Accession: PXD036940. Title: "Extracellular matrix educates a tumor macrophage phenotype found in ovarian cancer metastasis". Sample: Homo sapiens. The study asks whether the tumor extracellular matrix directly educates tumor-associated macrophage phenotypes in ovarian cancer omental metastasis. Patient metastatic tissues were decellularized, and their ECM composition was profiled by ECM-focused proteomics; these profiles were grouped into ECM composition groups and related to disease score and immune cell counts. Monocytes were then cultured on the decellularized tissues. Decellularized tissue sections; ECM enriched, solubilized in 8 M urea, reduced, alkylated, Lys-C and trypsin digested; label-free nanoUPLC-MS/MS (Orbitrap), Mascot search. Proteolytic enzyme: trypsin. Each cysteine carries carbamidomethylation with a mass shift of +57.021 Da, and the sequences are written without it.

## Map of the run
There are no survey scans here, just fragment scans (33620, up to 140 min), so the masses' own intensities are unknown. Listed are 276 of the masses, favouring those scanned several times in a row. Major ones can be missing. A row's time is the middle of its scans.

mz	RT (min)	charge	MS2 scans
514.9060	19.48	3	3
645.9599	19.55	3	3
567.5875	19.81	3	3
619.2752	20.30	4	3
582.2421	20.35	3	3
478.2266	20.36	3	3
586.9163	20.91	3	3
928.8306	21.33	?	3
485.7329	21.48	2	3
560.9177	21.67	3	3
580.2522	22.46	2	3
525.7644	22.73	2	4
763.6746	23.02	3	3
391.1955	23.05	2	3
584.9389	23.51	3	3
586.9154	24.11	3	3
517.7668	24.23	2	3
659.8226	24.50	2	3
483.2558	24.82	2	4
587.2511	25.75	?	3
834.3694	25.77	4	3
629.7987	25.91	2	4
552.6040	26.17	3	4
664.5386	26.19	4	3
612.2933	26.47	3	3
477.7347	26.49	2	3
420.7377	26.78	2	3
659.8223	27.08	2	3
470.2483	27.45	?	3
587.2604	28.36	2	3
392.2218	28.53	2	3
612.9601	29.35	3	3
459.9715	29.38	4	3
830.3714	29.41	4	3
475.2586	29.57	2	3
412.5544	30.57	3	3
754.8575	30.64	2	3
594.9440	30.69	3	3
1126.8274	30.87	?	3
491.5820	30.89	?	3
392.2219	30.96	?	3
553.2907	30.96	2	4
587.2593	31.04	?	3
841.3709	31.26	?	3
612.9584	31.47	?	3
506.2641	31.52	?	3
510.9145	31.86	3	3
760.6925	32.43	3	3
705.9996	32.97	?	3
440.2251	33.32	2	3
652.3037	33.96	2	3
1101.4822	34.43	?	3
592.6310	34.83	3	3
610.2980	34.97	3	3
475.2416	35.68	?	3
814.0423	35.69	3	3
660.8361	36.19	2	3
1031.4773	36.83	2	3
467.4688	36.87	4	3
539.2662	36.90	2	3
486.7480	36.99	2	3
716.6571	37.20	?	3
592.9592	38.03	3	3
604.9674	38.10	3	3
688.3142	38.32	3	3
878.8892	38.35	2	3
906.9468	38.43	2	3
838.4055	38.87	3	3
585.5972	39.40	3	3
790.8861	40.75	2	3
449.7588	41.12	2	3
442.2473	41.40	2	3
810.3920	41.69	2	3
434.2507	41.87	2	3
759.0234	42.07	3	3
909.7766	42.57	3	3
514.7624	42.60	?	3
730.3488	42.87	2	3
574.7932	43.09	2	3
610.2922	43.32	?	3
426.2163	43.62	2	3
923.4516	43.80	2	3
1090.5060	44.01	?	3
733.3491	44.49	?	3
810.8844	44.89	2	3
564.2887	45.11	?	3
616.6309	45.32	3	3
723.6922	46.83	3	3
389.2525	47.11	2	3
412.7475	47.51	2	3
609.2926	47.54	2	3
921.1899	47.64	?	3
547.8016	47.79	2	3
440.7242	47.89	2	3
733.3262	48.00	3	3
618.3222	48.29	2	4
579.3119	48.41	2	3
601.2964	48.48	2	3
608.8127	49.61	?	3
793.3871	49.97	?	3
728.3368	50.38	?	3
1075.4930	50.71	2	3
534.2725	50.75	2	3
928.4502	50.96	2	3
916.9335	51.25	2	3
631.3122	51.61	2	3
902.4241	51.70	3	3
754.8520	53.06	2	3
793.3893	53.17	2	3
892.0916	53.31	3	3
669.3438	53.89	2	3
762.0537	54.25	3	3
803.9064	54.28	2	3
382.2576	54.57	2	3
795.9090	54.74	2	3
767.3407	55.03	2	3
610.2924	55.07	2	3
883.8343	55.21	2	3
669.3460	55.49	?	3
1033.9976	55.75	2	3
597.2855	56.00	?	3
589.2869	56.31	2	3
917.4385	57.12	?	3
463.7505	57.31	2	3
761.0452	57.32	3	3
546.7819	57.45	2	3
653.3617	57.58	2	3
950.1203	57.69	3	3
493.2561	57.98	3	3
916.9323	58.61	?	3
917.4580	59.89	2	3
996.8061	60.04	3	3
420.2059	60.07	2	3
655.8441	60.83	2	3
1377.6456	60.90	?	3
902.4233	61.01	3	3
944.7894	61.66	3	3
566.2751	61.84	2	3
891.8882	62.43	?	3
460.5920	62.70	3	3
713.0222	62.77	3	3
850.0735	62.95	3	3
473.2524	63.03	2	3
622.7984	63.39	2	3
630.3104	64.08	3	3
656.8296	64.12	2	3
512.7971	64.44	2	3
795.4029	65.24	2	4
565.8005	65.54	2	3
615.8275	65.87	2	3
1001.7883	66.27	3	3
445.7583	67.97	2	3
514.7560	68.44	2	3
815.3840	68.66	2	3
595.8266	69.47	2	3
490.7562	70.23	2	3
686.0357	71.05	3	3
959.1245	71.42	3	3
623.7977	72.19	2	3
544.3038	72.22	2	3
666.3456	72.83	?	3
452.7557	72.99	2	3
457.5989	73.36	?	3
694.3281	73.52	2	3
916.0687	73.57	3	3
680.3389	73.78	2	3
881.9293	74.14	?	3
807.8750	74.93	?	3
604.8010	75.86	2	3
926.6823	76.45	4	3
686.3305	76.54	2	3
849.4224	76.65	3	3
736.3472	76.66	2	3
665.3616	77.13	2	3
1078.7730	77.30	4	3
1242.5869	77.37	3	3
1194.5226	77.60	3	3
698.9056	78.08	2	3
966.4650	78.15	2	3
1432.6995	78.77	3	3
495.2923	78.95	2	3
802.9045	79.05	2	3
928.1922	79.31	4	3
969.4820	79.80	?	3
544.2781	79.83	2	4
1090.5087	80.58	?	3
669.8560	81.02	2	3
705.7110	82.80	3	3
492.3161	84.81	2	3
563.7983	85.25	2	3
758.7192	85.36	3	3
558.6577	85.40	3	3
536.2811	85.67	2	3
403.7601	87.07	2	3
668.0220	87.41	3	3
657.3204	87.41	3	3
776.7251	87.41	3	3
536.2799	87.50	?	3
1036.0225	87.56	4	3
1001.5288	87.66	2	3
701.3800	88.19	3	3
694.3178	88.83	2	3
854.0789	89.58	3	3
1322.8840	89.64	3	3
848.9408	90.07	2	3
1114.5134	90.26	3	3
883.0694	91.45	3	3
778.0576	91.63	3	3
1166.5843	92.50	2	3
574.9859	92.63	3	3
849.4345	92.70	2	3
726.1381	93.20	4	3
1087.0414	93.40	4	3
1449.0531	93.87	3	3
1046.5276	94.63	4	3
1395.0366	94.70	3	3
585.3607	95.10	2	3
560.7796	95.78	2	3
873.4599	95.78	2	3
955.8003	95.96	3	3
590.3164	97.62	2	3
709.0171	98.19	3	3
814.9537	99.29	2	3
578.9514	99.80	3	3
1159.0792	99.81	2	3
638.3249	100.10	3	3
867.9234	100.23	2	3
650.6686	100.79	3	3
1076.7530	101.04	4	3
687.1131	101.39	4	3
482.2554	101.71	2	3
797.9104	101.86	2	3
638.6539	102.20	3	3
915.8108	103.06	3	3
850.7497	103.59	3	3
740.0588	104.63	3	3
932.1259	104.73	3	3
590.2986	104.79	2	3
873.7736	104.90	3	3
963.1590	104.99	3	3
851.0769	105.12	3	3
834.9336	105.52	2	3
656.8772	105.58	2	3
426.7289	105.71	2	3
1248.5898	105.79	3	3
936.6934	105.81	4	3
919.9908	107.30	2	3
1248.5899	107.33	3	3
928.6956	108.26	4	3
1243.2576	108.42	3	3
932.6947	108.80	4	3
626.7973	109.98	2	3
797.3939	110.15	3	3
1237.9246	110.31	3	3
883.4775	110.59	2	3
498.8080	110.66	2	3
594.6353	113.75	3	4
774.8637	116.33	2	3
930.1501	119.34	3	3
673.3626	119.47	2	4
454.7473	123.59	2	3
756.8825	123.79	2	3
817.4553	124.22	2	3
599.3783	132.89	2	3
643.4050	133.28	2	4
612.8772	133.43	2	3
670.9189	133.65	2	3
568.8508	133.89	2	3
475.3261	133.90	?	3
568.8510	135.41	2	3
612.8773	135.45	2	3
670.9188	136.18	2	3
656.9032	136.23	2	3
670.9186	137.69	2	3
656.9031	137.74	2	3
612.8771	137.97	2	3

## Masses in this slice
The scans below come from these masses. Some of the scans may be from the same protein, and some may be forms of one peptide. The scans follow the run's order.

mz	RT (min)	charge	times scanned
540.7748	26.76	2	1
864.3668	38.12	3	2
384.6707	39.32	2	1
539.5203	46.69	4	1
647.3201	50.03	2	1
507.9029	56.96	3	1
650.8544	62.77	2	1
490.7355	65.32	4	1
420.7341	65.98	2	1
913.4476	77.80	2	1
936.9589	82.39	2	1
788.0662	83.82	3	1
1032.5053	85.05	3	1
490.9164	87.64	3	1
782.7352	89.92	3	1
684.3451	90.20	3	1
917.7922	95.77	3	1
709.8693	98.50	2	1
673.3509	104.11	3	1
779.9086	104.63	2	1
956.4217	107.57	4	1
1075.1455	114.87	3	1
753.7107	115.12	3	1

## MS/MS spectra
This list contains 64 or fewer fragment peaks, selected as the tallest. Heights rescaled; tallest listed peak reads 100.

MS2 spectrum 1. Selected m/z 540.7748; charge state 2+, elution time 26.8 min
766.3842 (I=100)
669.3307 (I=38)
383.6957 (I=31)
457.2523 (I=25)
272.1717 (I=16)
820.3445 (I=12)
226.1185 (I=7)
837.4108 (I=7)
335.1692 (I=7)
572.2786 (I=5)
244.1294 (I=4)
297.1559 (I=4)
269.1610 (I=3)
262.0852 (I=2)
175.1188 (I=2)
Ion assignments:
175.12 → y1
226.12 → b3-H2O
244.13 → b3
297.16 → b4-H2O
335.17 → y6^2
383.70 → y7^2
457.25 → y4
572.28 → y5
669.33 → y6
766.38 → y7
ID: AATAPPDAPNR (confidence 0.99)

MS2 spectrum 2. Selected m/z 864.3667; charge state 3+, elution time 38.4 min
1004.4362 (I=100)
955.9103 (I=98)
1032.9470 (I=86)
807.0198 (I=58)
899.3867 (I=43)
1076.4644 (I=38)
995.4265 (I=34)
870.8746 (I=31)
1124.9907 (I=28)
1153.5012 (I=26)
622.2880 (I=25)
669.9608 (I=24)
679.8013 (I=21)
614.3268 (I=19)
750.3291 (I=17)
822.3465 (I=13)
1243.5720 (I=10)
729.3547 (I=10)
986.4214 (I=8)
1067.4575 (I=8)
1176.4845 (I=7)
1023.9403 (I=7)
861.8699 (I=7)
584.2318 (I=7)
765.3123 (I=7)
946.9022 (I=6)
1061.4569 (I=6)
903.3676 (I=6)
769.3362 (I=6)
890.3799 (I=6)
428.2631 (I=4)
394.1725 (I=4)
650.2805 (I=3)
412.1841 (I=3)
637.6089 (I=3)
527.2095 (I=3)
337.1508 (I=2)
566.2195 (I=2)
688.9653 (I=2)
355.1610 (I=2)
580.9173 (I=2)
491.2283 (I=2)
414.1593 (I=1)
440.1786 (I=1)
Ion assignments:
355.16 → int P[Oxidation]GPS
412.18 → a5
428.26 → y4
440.18 → b5
527.21 → b6
566.22 → b7-H2O
584.23 → b7
614.33 → y6
622.29 → y12^2
679.80 → y13^2
729.35 → y7
769.34 → y24^3
807.02 → y25^3
822.35 → y16^2
861.87 → y17-H2O^2
870.87 → y17^2
890.38 → y18-H2O^2
899.39 → y18^2
946.90 → y19-H2O^2
955.91 → y19^2
995.43 → y20-H2O^2
1004.44 → y20^2
1023.94 → y21-H2O^2
1032.95 → y21^2
1061.46 → b12
1067.46 → y22-H2O^2
1076.46 → y22^2
1124.99 → y23^2
1153.50 → y24^2
1243.57 → y12
ID: GDP[Oxidation]GPSGPP[Oxidation]GPP[Oxidation]GDDGERGDDGEVGPR (confidence 0.70); another sequence or form (confidence 0.30)

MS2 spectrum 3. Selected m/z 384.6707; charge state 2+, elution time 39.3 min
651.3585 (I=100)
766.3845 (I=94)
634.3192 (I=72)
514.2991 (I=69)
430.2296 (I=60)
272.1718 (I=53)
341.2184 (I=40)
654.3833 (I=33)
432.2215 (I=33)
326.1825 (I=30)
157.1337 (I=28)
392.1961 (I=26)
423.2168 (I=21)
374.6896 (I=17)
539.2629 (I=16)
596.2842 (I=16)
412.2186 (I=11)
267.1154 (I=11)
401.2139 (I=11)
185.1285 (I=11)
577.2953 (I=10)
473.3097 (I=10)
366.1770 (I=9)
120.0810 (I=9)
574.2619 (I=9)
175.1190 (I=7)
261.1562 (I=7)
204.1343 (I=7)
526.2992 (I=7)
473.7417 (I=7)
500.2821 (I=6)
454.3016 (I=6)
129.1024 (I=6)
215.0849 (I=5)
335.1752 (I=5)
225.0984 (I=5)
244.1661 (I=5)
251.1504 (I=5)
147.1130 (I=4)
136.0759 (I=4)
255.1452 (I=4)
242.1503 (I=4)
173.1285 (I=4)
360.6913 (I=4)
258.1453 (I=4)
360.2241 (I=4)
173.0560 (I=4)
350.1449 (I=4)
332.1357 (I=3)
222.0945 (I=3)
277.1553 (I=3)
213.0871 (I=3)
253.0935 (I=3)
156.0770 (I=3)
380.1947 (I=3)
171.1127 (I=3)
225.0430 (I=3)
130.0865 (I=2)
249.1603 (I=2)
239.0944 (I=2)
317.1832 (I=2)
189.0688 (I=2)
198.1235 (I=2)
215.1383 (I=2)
Ion assignments:
120.08 → immonium F
129.10 → y1-H2O
130.09 → y1-NH3
147.11 → y1
173.06 → b2
204.13 → y2
335.18 → y3
392.20 → y4
539.26 → y5
596.28 → y6
ID: DGGFGMGK (confidence 0.90)

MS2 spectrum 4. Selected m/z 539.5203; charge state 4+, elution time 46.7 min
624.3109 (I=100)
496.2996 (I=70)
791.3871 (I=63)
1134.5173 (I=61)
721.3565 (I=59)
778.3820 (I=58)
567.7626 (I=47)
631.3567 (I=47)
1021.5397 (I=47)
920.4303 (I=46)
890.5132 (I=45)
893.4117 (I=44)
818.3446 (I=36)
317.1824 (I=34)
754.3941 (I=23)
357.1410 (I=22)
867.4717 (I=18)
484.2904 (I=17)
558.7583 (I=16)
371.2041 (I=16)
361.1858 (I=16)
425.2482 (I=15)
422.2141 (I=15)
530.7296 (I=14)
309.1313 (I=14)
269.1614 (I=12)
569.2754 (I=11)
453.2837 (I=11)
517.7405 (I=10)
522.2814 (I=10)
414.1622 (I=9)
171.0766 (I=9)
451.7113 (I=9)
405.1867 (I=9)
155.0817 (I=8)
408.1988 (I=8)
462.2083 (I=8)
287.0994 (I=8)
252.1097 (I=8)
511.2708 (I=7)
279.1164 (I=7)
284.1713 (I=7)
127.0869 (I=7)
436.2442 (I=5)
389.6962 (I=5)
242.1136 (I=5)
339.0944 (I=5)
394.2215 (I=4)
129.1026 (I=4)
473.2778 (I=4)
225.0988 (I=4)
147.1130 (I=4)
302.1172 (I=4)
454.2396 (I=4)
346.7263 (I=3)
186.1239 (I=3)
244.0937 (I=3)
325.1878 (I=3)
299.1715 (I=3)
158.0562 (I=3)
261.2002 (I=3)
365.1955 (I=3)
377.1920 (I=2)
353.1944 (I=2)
Ion assignments:
127.09 → a2
129.10 → y1-H2O
147.11 → y1
155.08 → b2
171.08 → int P[Oxidation]G
186.12 → y2-H2O
242.11 → int P[Oxidation]GA
244.09 → int GAD
299.17 → y3-H2O
302.12 → int GMP[Oxidation]
317.18 → y3
325.19 → b4
357.14 → int P[Oxidation]GAD
361.19 → y7^2
389.70 → y8^2
405.19 → int PP[Oxidation]GH
414.16 → int P[Oxidation]GADG
453.28 → b5
454.24 → y4
558.76 → y12-H2O^2
567.76 → y12^2
569.28 → int P[Oxidation]GLPGM
624.31 → y6
721.36 → y7
778.38 → y8
890.51 → b10
893.41 → y9
1134.52 → y12
ID: GPLGKP[Oxidation]GLPGMP[Oxidation]GADGPP[Oxidation]GHP[Oxidation]GK (confidence 0.35); GPLGKPGLP[Oxidation]GMP[Oxidation]GADGPP[Oxidation]GHP[Oxidation]GK (confidence 0.35); another sequence or form (confidence 0.30)
Same sequence; the site is what is uncertain.

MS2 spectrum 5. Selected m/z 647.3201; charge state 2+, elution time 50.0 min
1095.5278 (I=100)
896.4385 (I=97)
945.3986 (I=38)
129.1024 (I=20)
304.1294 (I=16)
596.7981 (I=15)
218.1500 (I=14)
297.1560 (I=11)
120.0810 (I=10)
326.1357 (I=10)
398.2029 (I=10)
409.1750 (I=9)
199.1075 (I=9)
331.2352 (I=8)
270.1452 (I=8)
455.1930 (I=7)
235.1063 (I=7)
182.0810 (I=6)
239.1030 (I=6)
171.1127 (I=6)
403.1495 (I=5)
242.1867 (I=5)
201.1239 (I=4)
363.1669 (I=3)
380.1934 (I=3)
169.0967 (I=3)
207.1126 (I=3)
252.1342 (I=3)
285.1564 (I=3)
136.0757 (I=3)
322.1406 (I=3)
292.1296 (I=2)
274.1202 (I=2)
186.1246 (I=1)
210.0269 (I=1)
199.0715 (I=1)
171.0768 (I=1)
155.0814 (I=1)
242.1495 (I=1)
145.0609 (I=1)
Ion assignments:
136.08 → immonium Y
169.10 → int PA
171.11 → a2
199.11 → b2
201.12 → y2-NH3
218.15 → y2
242.15 → a3
242.19 → int LK
252.13 → b3-H2O
270.15 → b3
292.13 → int QY
297.16 → int PAQ
331.24 → y3
363.17 → int AQY
380.19 → b4-H2O
398.20 → b4
403.15 → int DASE
596.80 → y11^2
896.44 → y8
945.40 → b9-H2O
1095.53 → y10
ID: TPAQYDASELKA (confidence 0.99)

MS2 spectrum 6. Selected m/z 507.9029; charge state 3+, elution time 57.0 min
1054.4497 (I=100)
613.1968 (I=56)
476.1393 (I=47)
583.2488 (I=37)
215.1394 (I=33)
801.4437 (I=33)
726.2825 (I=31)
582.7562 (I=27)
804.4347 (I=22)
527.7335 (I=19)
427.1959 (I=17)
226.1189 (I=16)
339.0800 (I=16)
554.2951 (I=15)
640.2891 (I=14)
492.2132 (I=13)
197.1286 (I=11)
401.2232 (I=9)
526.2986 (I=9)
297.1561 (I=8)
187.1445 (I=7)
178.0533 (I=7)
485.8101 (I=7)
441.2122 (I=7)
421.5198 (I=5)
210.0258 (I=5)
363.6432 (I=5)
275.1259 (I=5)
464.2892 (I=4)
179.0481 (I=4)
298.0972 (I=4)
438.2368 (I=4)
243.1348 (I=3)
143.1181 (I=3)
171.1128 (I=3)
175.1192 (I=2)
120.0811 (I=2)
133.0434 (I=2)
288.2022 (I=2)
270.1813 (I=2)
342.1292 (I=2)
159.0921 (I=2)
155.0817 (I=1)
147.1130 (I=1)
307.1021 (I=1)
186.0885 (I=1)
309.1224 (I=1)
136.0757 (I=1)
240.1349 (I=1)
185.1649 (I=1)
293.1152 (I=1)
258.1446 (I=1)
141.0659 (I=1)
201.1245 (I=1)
Ion assignments:
133.04 → immonium C(cam)
143.12 → int GL-CO
171.11 → int GL
179.05 → y1
215.14 → a2
226.12 → int PQ
240.13 → int SGL-H2O
243.13 → b2
258.14 → int SGL
275.13 → int HH
297.16 → int PQA
298.10 → int HC
307.10 → y4^2
339.08 → y2
363.64 → y5^2
427.20 → y11^3
441.21 → int PQASG
476.14 → y3
492.21 → y8^2
527.73 → y9^2
554.30 → int PQASGL
582.76 → y10-H2O^2
583.25 → y10-NH3^2
613.20 → y4
640.29 → y11^2
726.28 → y5
1054.45 → y9
ID: ELPQASGLLHHCC (confidence 0.99)

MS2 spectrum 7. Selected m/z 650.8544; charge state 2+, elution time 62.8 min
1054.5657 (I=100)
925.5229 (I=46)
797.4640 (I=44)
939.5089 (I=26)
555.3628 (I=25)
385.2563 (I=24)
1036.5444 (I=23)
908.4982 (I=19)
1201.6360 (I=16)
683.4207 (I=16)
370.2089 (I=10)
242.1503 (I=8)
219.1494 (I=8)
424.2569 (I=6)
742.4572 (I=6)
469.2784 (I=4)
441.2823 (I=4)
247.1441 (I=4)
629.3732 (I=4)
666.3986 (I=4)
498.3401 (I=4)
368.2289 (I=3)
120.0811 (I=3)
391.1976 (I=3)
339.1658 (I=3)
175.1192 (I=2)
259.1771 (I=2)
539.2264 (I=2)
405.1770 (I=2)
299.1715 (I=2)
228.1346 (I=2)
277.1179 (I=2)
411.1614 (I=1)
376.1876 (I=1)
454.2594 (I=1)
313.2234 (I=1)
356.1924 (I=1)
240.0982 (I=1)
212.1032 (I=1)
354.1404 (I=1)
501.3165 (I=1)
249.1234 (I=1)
Ion assignments:
120.08 → immonium F
175.12 → y1
219.15 → a2
247.14 → b2
249.12 → int FE-CO
277.12 → int FE
299.17 → int QGL
368.23 → y3-NH3
376.19 → b3
385.26 → y3
405.18 → int FEQ
498.34 → y4
555.36 → y5
666.40 → y6-NH3
683.42 → y6
797.46 → y7
908.50 → y8-NH3
925.52 → y8
1054.57 → y9
1201.64 → y10
ID: VFEQNQGLPLR (confidence 0.99)

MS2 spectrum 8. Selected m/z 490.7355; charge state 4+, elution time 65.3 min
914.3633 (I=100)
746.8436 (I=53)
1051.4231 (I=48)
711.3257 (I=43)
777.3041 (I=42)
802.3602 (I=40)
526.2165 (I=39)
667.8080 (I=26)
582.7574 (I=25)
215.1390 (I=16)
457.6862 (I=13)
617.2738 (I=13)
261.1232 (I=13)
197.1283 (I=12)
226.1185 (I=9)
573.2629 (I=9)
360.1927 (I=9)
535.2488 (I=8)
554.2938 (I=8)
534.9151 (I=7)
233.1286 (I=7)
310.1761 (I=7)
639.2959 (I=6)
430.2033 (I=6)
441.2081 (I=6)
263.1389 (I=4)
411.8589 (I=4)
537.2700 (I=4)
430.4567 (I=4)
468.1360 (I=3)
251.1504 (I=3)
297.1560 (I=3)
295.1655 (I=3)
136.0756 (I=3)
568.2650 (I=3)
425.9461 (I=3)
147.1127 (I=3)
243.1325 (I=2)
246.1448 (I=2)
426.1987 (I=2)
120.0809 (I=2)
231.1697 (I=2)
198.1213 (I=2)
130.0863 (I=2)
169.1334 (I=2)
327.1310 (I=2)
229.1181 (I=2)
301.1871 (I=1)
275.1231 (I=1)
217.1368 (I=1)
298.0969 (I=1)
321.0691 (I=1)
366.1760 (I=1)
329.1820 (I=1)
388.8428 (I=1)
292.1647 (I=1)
Against scan 6, the neutral mass is about 438.23 Da heavier. Recurring here: scan 6's b2. Moved by the same mass, divided by the ion's charge: scan 6's y1 to 617.27 (y4 here), y2 to 777.30 (y5 here), y3 to 914.36 (y6 here), y4 to 1051.42 (y7 here), y4^2 to 526.22 (y7^2 here).
Ion assignments:
120.08 → immonium F
130.09 → y1-NH3
136.08 → immonium Y
147.11 → y1
198.12 → int PQ-CO
215.14 → a2
226.12 → int PQ
243.13 → b2
251.15 → int LH
275.12 → int HH
292.16 → y2-H2O
297.16 → int PQA
298.10 → int HC
310.18 → y2
321.07 → int CC
329.18 → int ASGL
388.84 → y8^3
430.20 → y14^4
430.46 → y14^4+i
441.21 → int PQASG
457.69 → y6^2
468.14 → int CCF
526.22 → y7^2
554.29 → int PQASGL
573.26 → y14^3
582.76 → y8^2
617.27 → y4
639.30 → y9^2
667.81 → y10^2
711.33 → y11^2
746.84 → y12^2
777.30 → y5
802.36 → y13-NH3^2
914.36 → y6
1051.42 → y7
ID: ELPQASGLLHHCCFYK (confidence 0.99)

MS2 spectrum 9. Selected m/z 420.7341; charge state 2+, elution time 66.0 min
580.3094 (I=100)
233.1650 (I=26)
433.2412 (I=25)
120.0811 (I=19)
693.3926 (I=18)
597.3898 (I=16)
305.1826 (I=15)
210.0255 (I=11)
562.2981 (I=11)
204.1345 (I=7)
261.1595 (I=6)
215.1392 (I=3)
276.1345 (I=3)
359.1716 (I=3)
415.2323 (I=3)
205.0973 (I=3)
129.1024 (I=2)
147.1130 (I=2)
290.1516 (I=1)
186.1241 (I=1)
Ion assignments:
120.08 → immonium F
129.10 → y1-H2O
147.11 → y1
186.12 → y2-H2O
204.13 → y2
205.10 → int FG
233.17 → a2
261.16 → b2
276.13 → int FGA
305.18 → y3
415.23 → y5-H2O
433.24 → y5
562.30 → y6-H2O
580.31 → y6
693.39 → y7
ID: FLFGATGK (confidence 0.99)

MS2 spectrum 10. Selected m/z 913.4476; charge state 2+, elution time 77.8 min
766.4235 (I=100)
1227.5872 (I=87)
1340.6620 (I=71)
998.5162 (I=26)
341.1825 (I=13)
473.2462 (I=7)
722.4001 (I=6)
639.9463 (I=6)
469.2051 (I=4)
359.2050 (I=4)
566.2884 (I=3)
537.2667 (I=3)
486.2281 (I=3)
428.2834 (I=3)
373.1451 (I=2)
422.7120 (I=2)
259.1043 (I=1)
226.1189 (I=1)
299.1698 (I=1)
Ion assignments:
259.10 → b3
359.21 → y3
373.15 → b4
469.21 → b5-NH3
473.25 → y4
486.23 → b5
766.42 → y7
998.52 → y9
1227.59 → y11
1340.66 → y12
ID: NSGNLLNDMTPPVNPSR (confidence 0.99)

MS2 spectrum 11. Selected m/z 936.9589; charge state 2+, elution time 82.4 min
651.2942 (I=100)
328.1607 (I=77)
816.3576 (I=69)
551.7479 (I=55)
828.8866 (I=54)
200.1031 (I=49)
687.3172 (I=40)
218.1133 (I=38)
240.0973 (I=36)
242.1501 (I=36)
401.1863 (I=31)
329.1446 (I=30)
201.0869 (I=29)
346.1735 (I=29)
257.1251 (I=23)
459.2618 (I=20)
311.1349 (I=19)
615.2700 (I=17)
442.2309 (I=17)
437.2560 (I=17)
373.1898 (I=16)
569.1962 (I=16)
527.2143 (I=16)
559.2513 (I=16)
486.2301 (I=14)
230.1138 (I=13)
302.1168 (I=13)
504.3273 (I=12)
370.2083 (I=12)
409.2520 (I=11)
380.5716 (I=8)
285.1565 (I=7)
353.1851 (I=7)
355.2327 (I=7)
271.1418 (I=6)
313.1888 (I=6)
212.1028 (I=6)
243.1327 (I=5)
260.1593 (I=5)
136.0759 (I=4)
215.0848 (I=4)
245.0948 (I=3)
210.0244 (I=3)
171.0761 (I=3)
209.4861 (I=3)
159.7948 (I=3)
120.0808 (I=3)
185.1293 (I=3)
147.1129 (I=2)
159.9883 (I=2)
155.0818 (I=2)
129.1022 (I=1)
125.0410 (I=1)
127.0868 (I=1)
Ion assignments:
127.09 → a2
155.08 → b2
200.10 → y2-H2O
201.09 → y2-NH3
218.11 → y2
271.14 → int AQA
302.12 → b3
313.19 → int QAI
328.16 → y3-H2O
329.14 → y3-NH3
346.17 → y3
355.23 → int ILQ
370.21 → int LQQ
373.19 → a4
401.19 → b4
442.23 → y4-NH3
459.26 → y4
559.25 → b6
687.32 → b7
816.36 → b8
ID: GPM[Oxidation]VSAQESQAQAILQQA (confidence 0.55); GP[Oxidation]MVSAQESQAQAILQQA (confidence 0.45)
Same sequence; the site is what is uncertain.

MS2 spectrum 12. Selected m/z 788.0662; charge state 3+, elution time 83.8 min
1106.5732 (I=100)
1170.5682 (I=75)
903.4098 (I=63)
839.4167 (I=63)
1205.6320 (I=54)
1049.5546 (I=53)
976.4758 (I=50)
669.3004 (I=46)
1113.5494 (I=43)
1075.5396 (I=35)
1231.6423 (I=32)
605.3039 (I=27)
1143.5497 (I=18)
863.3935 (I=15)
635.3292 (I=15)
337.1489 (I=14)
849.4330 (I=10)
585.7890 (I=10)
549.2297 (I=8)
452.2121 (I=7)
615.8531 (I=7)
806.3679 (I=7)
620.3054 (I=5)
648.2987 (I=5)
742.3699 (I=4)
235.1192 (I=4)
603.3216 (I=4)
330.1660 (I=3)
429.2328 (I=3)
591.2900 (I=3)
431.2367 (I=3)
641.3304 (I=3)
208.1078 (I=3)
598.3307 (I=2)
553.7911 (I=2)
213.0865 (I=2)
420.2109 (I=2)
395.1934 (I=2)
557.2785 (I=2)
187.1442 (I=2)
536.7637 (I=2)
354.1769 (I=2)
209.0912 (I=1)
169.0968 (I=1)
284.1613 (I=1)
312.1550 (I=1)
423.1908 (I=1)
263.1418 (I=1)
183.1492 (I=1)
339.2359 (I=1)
Ion assignments:
208.11 → b2-H2O
209.09 → b2-NH3
213.09 → int PN[Deamidated]
235.12 → int PH
312.16 → int PN[Deamidated]V
330.17 → int SEL
337.15 → b3-NH3
354.18 → b3
420.21 → y7-CH4SO^2
429.23 → int VSEL
452.21 → y7^2
549.23 → b5-NH3
553.79 → y10-CH4SO^2
557.28 → y9^2
585.79 → y10^2
603.32 → y11-CH4SO^2
605.30 → y5-CH4SO
635.33 → y11^2
648.30 → b6-NH3
669.30 → y5
806.37 → y6
839.42 → y7-CH4SO
849.43 → y15^2
863.39 → b8-H2O
903.41 → y7
976.48 → b9-H2O
1049.55 → y9-CH4SO
1075.54 → b10-H2O
1106.57 → y10-CH4SO
1113.55 → y9
1170.57 → y10
1231.64 → b12-H2O
ID: QPQPN[Deamidated]VSELVVGPLPHPSYM[Oxidation]R (confidence 0.85); another sequence or form (confidence 0.15)

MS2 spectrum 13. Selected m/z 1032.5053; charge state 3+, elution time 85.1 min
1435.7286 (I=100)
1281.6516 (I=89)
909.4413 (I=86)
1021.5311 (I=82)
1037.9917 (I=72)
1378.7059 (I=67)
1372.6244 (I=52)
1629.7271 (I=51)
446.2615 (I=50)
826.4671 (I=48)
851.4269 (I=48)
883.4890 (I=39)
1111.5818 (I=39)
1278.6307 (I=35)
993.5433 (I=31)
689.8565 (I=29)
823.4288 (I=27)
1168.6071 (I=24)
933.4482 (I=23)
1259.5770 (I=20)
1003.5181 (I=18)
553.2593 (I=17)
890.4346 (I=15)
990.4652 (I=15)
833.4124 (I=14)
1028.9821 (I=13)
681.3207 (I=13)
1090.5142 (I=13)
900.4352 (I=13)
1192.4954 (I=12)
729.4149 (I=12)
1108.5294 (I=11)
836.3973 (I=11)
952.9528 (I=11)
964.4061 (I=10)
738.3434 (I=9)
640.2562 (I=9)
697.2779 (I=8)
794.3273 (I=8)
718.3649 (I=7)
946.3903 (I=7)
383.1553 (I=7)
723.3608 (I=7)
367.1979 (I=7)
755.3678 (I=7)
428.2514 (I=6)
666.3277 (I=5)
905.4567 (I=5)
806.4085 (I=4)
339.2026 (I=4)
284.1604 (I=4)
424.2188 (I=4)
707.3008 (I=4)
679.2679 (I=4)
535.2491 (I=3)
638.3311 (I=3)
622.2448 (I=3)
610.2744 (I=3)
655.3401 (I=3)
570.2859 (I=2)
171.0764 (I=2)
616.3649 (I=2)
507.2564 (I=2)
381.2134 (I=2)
Ion assignments:
171.08 → int P[Oxidation]G
284.16 → b3
367.20 → int P[Oxidation]GPV
381.21 → int IP[Oxidation]GP
383.16 → int P[Oxidation]GPD
424.22 → int P[Oxidation]GPVG
553.26 → int P[Oxidation]GPVGE
689.86 → y14^2
718.36 → y15^2
723.36 → b8
823.43 → a9
826.47 → y8
833.41 → b9-H2O
851.43 → b9
883.49 → y9
890.43 → b10-H2O
900.44 → y19-H2O^2
909.44 → y19^2
952.95 → y20^2
993.54 → a11
1003.52 → b11-H2O
1021.53 → b11
1028.98 → y22-H2O^2
1037.99 → y22^2
1111.58 → y11
1168.61 → y12
1278.63 → b14
1281.65 → y13
1378.71 → y14
1435.73 → y15
ID: GIP[Oxidation]GPVGEQGLP[Oxidation]GSP[Oxidation]GPDGPP[Oxidation]GPMGP[Oxidation]P[Oxidation]GLP[Oxidation]GLK (confidence 0.40); another sequence or form (confidence 0.60)

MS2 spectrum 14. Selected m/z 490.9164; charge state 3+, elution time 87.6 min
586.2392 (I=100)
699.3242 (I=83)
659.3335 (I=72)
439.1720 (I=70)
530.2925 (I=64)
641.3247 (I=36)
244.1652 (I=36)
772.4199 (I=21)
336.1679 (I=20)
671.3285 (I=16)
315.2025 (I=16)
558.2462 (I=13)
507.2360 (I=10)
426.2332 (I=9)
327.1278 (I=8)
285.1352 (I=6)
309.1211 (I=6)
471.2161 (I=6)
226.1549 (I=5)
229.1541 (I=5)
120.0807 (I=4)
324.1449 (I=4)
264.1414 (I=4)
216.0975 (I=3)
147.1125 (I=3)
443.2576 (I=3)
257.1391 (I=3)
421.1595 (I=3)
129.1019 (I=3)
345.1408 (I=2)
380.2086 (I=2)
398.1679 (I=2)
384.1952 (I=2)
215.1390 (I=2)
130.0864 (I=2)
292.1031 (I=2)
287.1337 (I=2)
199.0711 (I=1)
Ion assignments:
120.08 → immonium F
129.10 → y1-H2O
130.09 → y1-NH3
147.11 → y1
216.10 → int SQ
226.15 → y2-H2O
244.17 → y2
257.14 → y5-NH3^2
285.14 → int HF
287.13 → int SQA
315.20 → y3
324.14 → int WH
327.13 → int ESQ-H2O
345.14 → int ESQ
421.16 → b3-H2O
426.23 → y4-NH3
439.17 → b3
443.26 → y4
471.22 → int WHF
530.29 → y5
558.25 → a4
586.24 → b4
641.32 → y6-H2O
659.33 → y6
671.33 → a5
699.32 → b5
772.42 → y7
ID: DWHFLLESQAPK (confidence 0.99)

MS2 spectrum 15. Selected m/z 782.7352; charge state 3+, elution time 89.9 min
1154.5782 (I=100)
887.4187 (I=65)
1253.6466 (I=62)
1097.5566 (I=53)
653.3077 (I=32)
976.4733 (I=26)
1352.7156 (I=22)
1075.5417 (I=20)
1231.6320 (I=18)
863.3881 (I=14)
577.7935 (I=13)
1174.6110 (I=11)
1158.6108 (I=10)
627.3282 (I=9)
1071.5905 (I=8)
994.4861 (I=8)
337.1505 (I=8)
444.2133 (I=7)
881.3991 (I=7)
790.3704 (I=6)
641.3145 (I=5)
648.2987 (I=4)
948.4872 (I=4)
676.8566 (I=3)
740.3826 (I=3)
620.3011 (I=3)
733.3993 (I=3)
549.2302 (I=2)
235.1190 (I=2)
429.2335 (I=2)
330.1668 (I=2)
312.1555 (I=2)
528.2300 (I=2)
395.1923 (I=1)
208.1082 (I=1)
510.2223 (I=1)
Relative to scan 12, this peptide measures about 15.99 Da lighter. Shifted by that mass, divided by the ion's charge: that scan's y5 to 653.31, y6 to 790.37, y7 to 887.42, y7^2 to 444.21, y9 to 1097.56.
Ion assignments:
208.11 → b2-H2O
235.12 → int PH
312.16 → int PN[Deamidated]V
330.17 → int SEL
337.15 → b3-NH3
429.23 → int VSEL
444.21 → y7^2
528.23 → int PN[Deamidated]VSE
549.23 → b5-NH3
577.79 → y10^2
627.33 → y11^2
641.31 → int PN[Deamidated]VSEL
648.30 → b6-NH3
653.31 → y5
676.86 → y12^2
733.40 → y13^2
790.37 → y6
863.39 → b8-H2O
881.40 → b8
887.42 → y7
948.49 → y17^2
976.47 → b9-H2O
994.49 → b9
1075.54 → b10-H2O
1097.56 → y9
1154.58 → y10
1174.61 → b11-H2O
1231.63 → b12-H2O
1253.65 → y11
1352.72 → y12
ID: QPQPN[Deamidated]VSELVVGPLPHPSYMR (confidence 0.80); QPQ[Deamidated]PNVSELVVGPLPHPSYMR (confidence 0.15)
Same sequence; the site is what is uncertain.

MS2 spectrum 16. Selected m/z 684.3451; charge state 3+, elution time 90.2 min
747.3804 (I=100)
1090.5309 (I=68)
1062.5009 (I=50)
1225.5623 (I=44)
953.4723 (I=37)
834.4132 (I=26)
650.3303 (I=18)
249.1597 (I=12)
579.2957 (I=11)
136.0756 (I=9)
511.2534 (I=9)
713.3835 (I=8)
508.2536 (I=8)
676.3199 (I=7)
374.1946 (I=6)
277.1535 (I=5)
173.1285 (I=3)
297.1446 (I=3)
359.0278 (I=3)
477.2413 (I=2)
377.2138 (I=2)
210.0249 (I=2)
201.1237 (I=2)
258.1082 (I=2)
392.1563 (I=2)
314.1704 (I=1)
Ion assignments:
136.08 → immonium Y
173.13 → a2
201.12 → b2
249.16 → int IY-CO
258.11 → int QE
277.15 → int IY
314.17 → int EAL
374.19 → y7^2
377.21 → y3
392.16 → int YGGN
508.25 → y4
511.25 → b5-H2O
579.30 → y5
650.33 → y6
713.38 → b7
747.38 → y7
834.41 → y8
1062.50 → y11
1225.56 → y12
ID: SLQEALAIYGGNSPAAMTTR (confidence 0.99)

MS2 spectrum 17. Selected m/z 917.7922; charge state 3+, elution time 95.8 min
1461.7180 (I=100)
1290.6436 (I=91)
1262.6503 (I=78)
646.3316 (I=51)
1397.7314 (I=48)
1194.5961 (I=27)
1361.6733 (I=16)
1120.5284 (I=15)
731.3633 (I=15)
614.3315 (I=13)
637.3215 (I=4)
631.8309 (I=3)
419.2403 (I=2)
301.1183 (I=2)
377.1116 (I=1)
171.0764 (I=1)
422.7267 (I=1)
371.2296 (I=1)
Ion assignments:
171.08 → b2
419.24 → y3
614.33 → y11-CH4SO^2
646.33 → y11^2
731.36 → y13^2
1120.53 → b12
1194.60 → y10
1262.65 → a14
1290.64 → b14
1397.73 → y13-CH4SO
1461.72 → y13
ID: GP[Oxidation]P[Oxidation]GRP[Oxidation]GLPGADGLP[Oxidation]GPP[Oxidation]GTMLM[Oxidation]LPFR (confidence 0.10); GPP[Oxidation]GRP[Oxidation]GLP[Oxidation]GADGLP[Oxidation]GPP[Oxidation]GTM[Oxidation]LMLPFR (confidence 0.10); GP[Oxidation]PGRP[Oxidation]GLP[Oxidation]GADGLP[Oxidation]GPP[Oxidation]GTM[Oxidation]LMLPFR (confidence 0.05); GP[Oxidation]P[Oxidation]GRP[Oxidation]GLPGADGLP[Oxidation]GPP[Oxidation]GTM[Oxidation]LMLPFR (confidence 0.05); another sequence or form (confidence 0.70)
Same sequence; the site is what is uncertain.

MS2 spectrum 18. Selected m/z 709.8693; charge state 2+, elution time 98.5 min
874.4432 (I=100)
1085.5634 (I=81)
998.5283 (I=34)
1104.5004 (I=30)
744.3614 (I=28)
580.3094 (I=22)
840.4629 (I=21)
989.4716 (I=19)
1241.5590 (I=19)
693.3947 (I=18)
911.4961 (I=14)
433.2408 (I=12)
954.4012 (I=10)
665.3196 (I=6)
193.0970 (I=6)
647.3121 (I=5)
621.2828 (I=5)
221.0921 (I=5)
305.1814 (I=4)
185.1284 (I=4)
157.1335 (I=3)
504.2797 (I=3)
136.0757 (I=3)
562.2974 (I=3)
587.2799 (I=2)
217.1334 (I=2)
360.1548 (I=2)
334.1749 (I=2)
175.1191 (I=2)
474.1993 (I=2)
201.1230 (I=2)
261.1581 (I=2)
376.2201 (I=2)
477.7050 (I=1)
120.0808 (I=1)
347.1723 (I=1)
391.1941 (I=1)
Relative to scan 9, this peptide measures about 578.27 Da heavier. The peaks in common include scan 9's y3, y5, y6 and y7.
Ion assignments:
120.08 → immonium F
136.08 → immonium Y
193.10 → a2
201.12 → int IS
221.09 → b2
261.16 → int FL
305.18 → y3
334.17 → b3
376.22 → y4
433.24 → y5
562.30 → y6-H2O
580.31 → y6
693.39 → y7
840.46 → y8
911.50 → y9
998.53 → y10
1085.56 → y11
ID: GYISSAFLFGATGK (confidence 0.99)

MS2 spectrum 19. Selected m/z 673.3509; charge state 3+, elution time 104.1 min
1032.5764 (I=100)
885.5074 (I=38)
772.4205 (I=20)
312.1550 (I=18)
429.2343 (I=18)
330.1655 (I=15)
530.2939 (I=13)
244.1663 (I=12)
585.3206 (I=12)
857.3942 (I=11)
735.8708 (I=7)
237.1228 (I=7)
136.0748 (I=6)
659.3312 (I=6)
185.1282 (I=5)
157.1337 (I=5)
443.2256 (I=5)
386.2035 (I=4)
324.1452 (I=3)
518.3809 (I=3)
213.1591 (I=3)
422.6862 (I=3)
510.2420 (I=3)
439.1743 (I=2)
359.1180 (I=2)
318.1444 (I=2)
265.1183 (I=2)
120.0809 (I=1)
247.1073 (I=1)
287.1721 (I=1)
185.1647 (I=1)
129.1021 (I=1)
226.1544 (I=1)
Relative to scan 14, this peptide measures about 547.30 Da heavier. Shared peaks include that scan's y2, y5, y6 and y7.
Ion assignments:
120.08 → immonium F
129.10 → y1-H2O
136.07 → immonium Y
157.13 → a2
185.13 → b2
226.15 → y2-H2O
237.12 → int TY-CO
244.17 → y2
247.11 → int TY-H2O
265.12 → int TY
324.15 → int WH
330.17 → y6^2
439.17 → int DWH
530.29 → y5
585.32 → y10^2
659.33 → y6
735.87 → y12^2
772.42 → y7
885.51 → y8
1032.58 → y9
ID: LATYVDWHFLLESQAPK (confidence 0.99)

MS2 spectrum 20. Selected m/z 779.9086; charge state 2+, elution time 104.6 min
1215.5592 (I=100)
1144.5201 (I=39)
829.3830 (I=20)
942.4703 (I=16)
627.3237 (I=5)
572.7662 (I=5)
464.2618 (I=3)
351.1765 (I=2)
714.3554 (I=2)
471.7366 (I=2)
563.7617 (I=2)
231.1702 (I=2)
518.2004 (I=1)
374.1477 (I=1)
Ion assignments:
231.17 → y2
351.18 → b3
464.26 → b4
471.74 → b8^2
563.76 → b10-H2O^2
572.77 → b10^2
627.32 → b5
714.36 → b6
829.38 → b7
942.47 → b8
1144.52 → b10
1215.56 → b11
ID: VNHLYSDLSDALVI (confidence 0.99)

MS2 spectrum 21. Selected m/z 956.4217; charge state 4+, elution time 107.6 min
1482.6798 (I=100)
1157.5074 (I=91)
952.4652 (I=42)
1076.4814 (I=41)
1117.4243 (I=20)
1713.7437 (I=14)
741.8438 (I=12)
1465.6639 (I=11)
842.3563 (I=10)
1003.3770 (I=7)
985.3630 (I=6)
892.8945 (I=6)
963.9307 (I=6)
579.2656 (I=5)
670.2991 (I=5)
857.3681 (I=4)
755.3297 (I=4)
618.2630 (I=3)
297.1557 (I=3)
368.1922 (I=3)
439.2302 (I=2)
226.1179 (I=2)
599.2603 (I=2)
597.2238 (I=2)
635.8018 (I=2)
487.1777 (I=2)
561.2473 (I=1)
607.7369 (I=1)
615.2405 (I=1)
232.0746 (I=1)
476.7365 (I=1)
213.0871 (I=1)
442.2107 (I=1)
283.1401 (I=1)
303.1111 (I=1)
Ion assignments:
213.09 → int PD
226.12 → int PQ
232.07 → int AC
297.16 → int PQA
303.11 → int AAC
368.19 → int PQAA
439.23 → int PQAAA
442.21 → int PLAC
487.18 → b5
561.25 → y5
579.27 → y11^2
597.22 → b7-H2O
599.26 → int PQAAAC
615.24 → b7
618.26 → y6
635.80 → y12^2
741.84 → y14^2
755.33 → y7
842.36 → y8
857.37 → y16^2
892.89 → y17^2
963.93 → y19^2
985.36 → b10-H2O
1003.38 → b10
1076.48 → y21^2
1117.42 → b11
1157.51 → y11
1465.66 → y14-NH3
1482.68 → y14
1713.74 → y16
ID: GDQDAGACEVNPLACLPQAAACAPDLPAFSHGGFSHN (confidence 0.90)

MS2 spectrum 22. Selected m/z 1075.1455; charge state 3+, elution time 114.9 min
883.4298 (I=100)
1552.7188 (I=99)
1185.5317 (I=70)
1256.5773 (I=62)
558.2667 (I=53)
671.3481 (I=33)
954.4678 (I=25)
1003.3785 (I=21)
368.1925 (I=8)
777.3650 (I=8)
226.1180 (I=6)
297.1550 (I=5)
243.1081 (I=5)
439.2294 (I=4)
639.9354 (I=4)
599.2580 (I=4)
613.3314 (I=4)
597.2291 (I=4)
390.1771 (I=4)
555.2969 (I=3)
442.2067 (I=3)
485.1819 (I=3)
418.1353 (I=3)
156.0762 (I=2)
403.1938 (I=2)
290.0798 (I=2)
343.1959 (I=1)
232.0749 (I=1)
Against scan 21, the neutral mass is about 599.24 Da lighter. Recurring here: scan 21's b10. Shifted by that mass: scan 21's y8 to 243.11 (y2 here), y11 to 558.27 (y5 here), y14 to 883.43 (y8 here).
Ion assignments:
156.08 → y1
226.12 → int PQ
232.07 → int AC
243.11 → y2
290.08 → int CE
297.16 → int PQA
368.19 → int PQAA
390.18 → y3
403.19 → int PAFS
418.14 → int GACE
439.23 → int PQAAA
555.30 → int PLACL
558.27 → y5
597.23 → b7-H2O
599.26 → int PQAAAC
671.35 → y6
883.43 → y8
954.47 → y9
1003.38 → b10
1185.53 → y11
1256.58 → y12
1552.72 → y15
ID: GDQDAGACEVNPLACLPQAAACAPDLPAFSH (confidence 0.90)

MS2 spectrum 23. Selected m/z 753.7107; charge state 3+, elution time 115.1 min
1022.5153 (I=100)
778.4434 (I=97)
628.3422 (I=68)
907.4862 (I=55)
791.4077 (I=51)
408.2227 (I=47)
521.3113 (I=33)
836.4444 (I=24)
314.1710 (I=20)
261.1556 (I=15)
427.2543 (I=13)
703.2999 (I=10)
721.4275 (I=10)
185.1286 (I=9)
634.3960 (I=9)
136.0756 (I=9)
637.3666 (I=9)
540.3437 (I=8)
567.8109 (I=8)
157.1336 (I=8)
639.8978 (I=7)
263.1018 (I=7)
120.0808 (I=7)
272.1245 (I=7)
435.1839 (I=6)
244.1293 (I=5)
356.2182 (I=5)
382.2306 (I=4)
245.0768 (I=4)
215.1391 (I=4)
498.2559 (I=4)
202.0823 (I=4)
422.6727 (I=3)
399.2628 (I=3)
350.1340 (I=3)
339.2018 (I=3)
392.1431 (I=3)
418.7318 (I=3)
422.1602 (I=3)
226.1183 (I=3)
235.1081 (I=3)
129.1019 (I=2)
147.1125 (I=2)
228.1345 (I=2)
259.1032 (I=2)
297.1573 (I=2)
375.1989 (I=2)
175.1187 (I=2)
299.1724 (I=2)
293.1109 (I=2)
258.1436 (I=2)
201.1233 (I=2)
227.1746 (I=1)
Ion assignments:
120.08 → immonium F
129.10 → y1-H2O
136.08 → immonium Y
147.11 → y1
157.13 → a2
185.13 → b2
201.12 → int SI
202.08 → int NS
227.17 → int LL
228.13 → int LN
235.11 → int FD-CO
244.13 → y2-NH3
245.08 → int DE
258.14 → int GSI
259.10 → int NSG
261.16 → y2
263.10 → int FD
293.11 → int YE
314.17 → b3
350.13 → int GYE
356.22 → int LEL
392.14 → int EFD
399.26 → a4
408.22 → y3
427.25 → b4
521.31 → y4
540.34 → b5
634.40 → y5
721.43 → y6
778.44 → y7
907.49 → y8
1022.52 → y9
ID: ALELLNSGYEFDEGSIIFNK (confidence 0.99)

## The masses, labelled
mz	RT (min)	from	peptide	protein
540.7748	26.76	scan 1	AATAPPDAPNR	VCL
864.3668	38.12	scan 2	GDP[Oxidation]GPSGPP[Oxidation]GPP[Oxidation]GDDGERGDDGEVGPR (uncertain)	COL5A1, if the peptide is right
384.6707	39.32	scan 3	DGGFGMGK	AOC3
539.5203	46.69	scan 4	GPLGKP[Oxidation]GLPGMP[Oxidation]GADGPP[Oxidation]GHP[Oxidation]GK (only a guess)	COL5A1, if the peptide is right
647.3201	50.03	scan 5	TPAQYDASELKA	ANXA2 (or a close relative)
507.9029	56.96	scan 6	ELPQASGLLHHCC	AOC3
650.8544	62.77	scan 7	VFEQNQGLPLR	AOC3
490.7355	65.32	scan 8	ELPQASGLLHHCCFYK	AOC3
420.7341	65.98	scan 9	FLFGATGK	AOC3
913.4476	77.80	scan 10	NSGNLLNDMTPPVNPSR	CANX
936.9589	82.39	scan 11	GPM[Oxidation]VSAQESQAQAILQQA (site uncertain)	COL5A1
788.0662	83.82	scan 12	QPQPN[Deamidated]VSELVVGPLPHPSYM[Oxidation]R	AOC3 (or a close relative)
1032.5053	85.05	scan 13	GIP[Oxidation]GPVGEQGLP[Oxidation]GSP[Oxidation]GPDGPP[Oxidation]GPMGP[Oxidation]P[Oxidation]GLP[Oxidation]GLK (only a guess)	COL5A1, if the peptide is right
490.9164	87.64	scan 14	DWHFLLESQAPK	AOC3
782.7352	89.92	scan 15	QPQPN[Deamidated]VSELVVGPLPHPSYMR (site uncertain)	AOC3 (or a close relative)
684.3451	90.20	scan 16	SLQEALAIYGGNSPAAMTTR	AOC3
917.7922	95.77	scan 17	GP[Oxidation]P[Oxidation]GRP[Oxidation]GLPGADGLP[Oxidation]GPP[Oxidation]GTMLM[Oxidation]LPFR (only a guess)	COL5A1 (or a close relative), if the peptide is right
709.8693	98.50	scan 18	GYISSAFLFGATGK	AOC3
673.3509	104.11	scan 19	LATYVDWHFLLESQAPK	AOC3
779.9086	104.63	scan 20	VNHLYSDLSDALVI	LCP1
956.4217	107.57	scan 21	GDQDAGACEVNPLACLPQAAACAPDLPAFSHGGFSHN	AOC3
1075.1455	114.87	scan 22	GDQDAGACEVNPLACLPQAAACAPDLPAFSH	AOC3
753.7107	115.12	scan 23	ALELLNSGYEFDEGSIIFNK	ATP5F1C

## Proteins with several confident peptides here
- Scans 3, 6, 7, 8, 9, 12, 14, 15, 16, 18, 19, 21 and 22: 12 peptides of Amine oxidase [copper-containing] 3 (AOC3, Q16853). These scans cover residues 133-153, 187-202, 364-383, 386-393, 407-423, 431-441, 493-506 and 727-763 of its 763 residues. 1 of the peptides could also come from a close relative.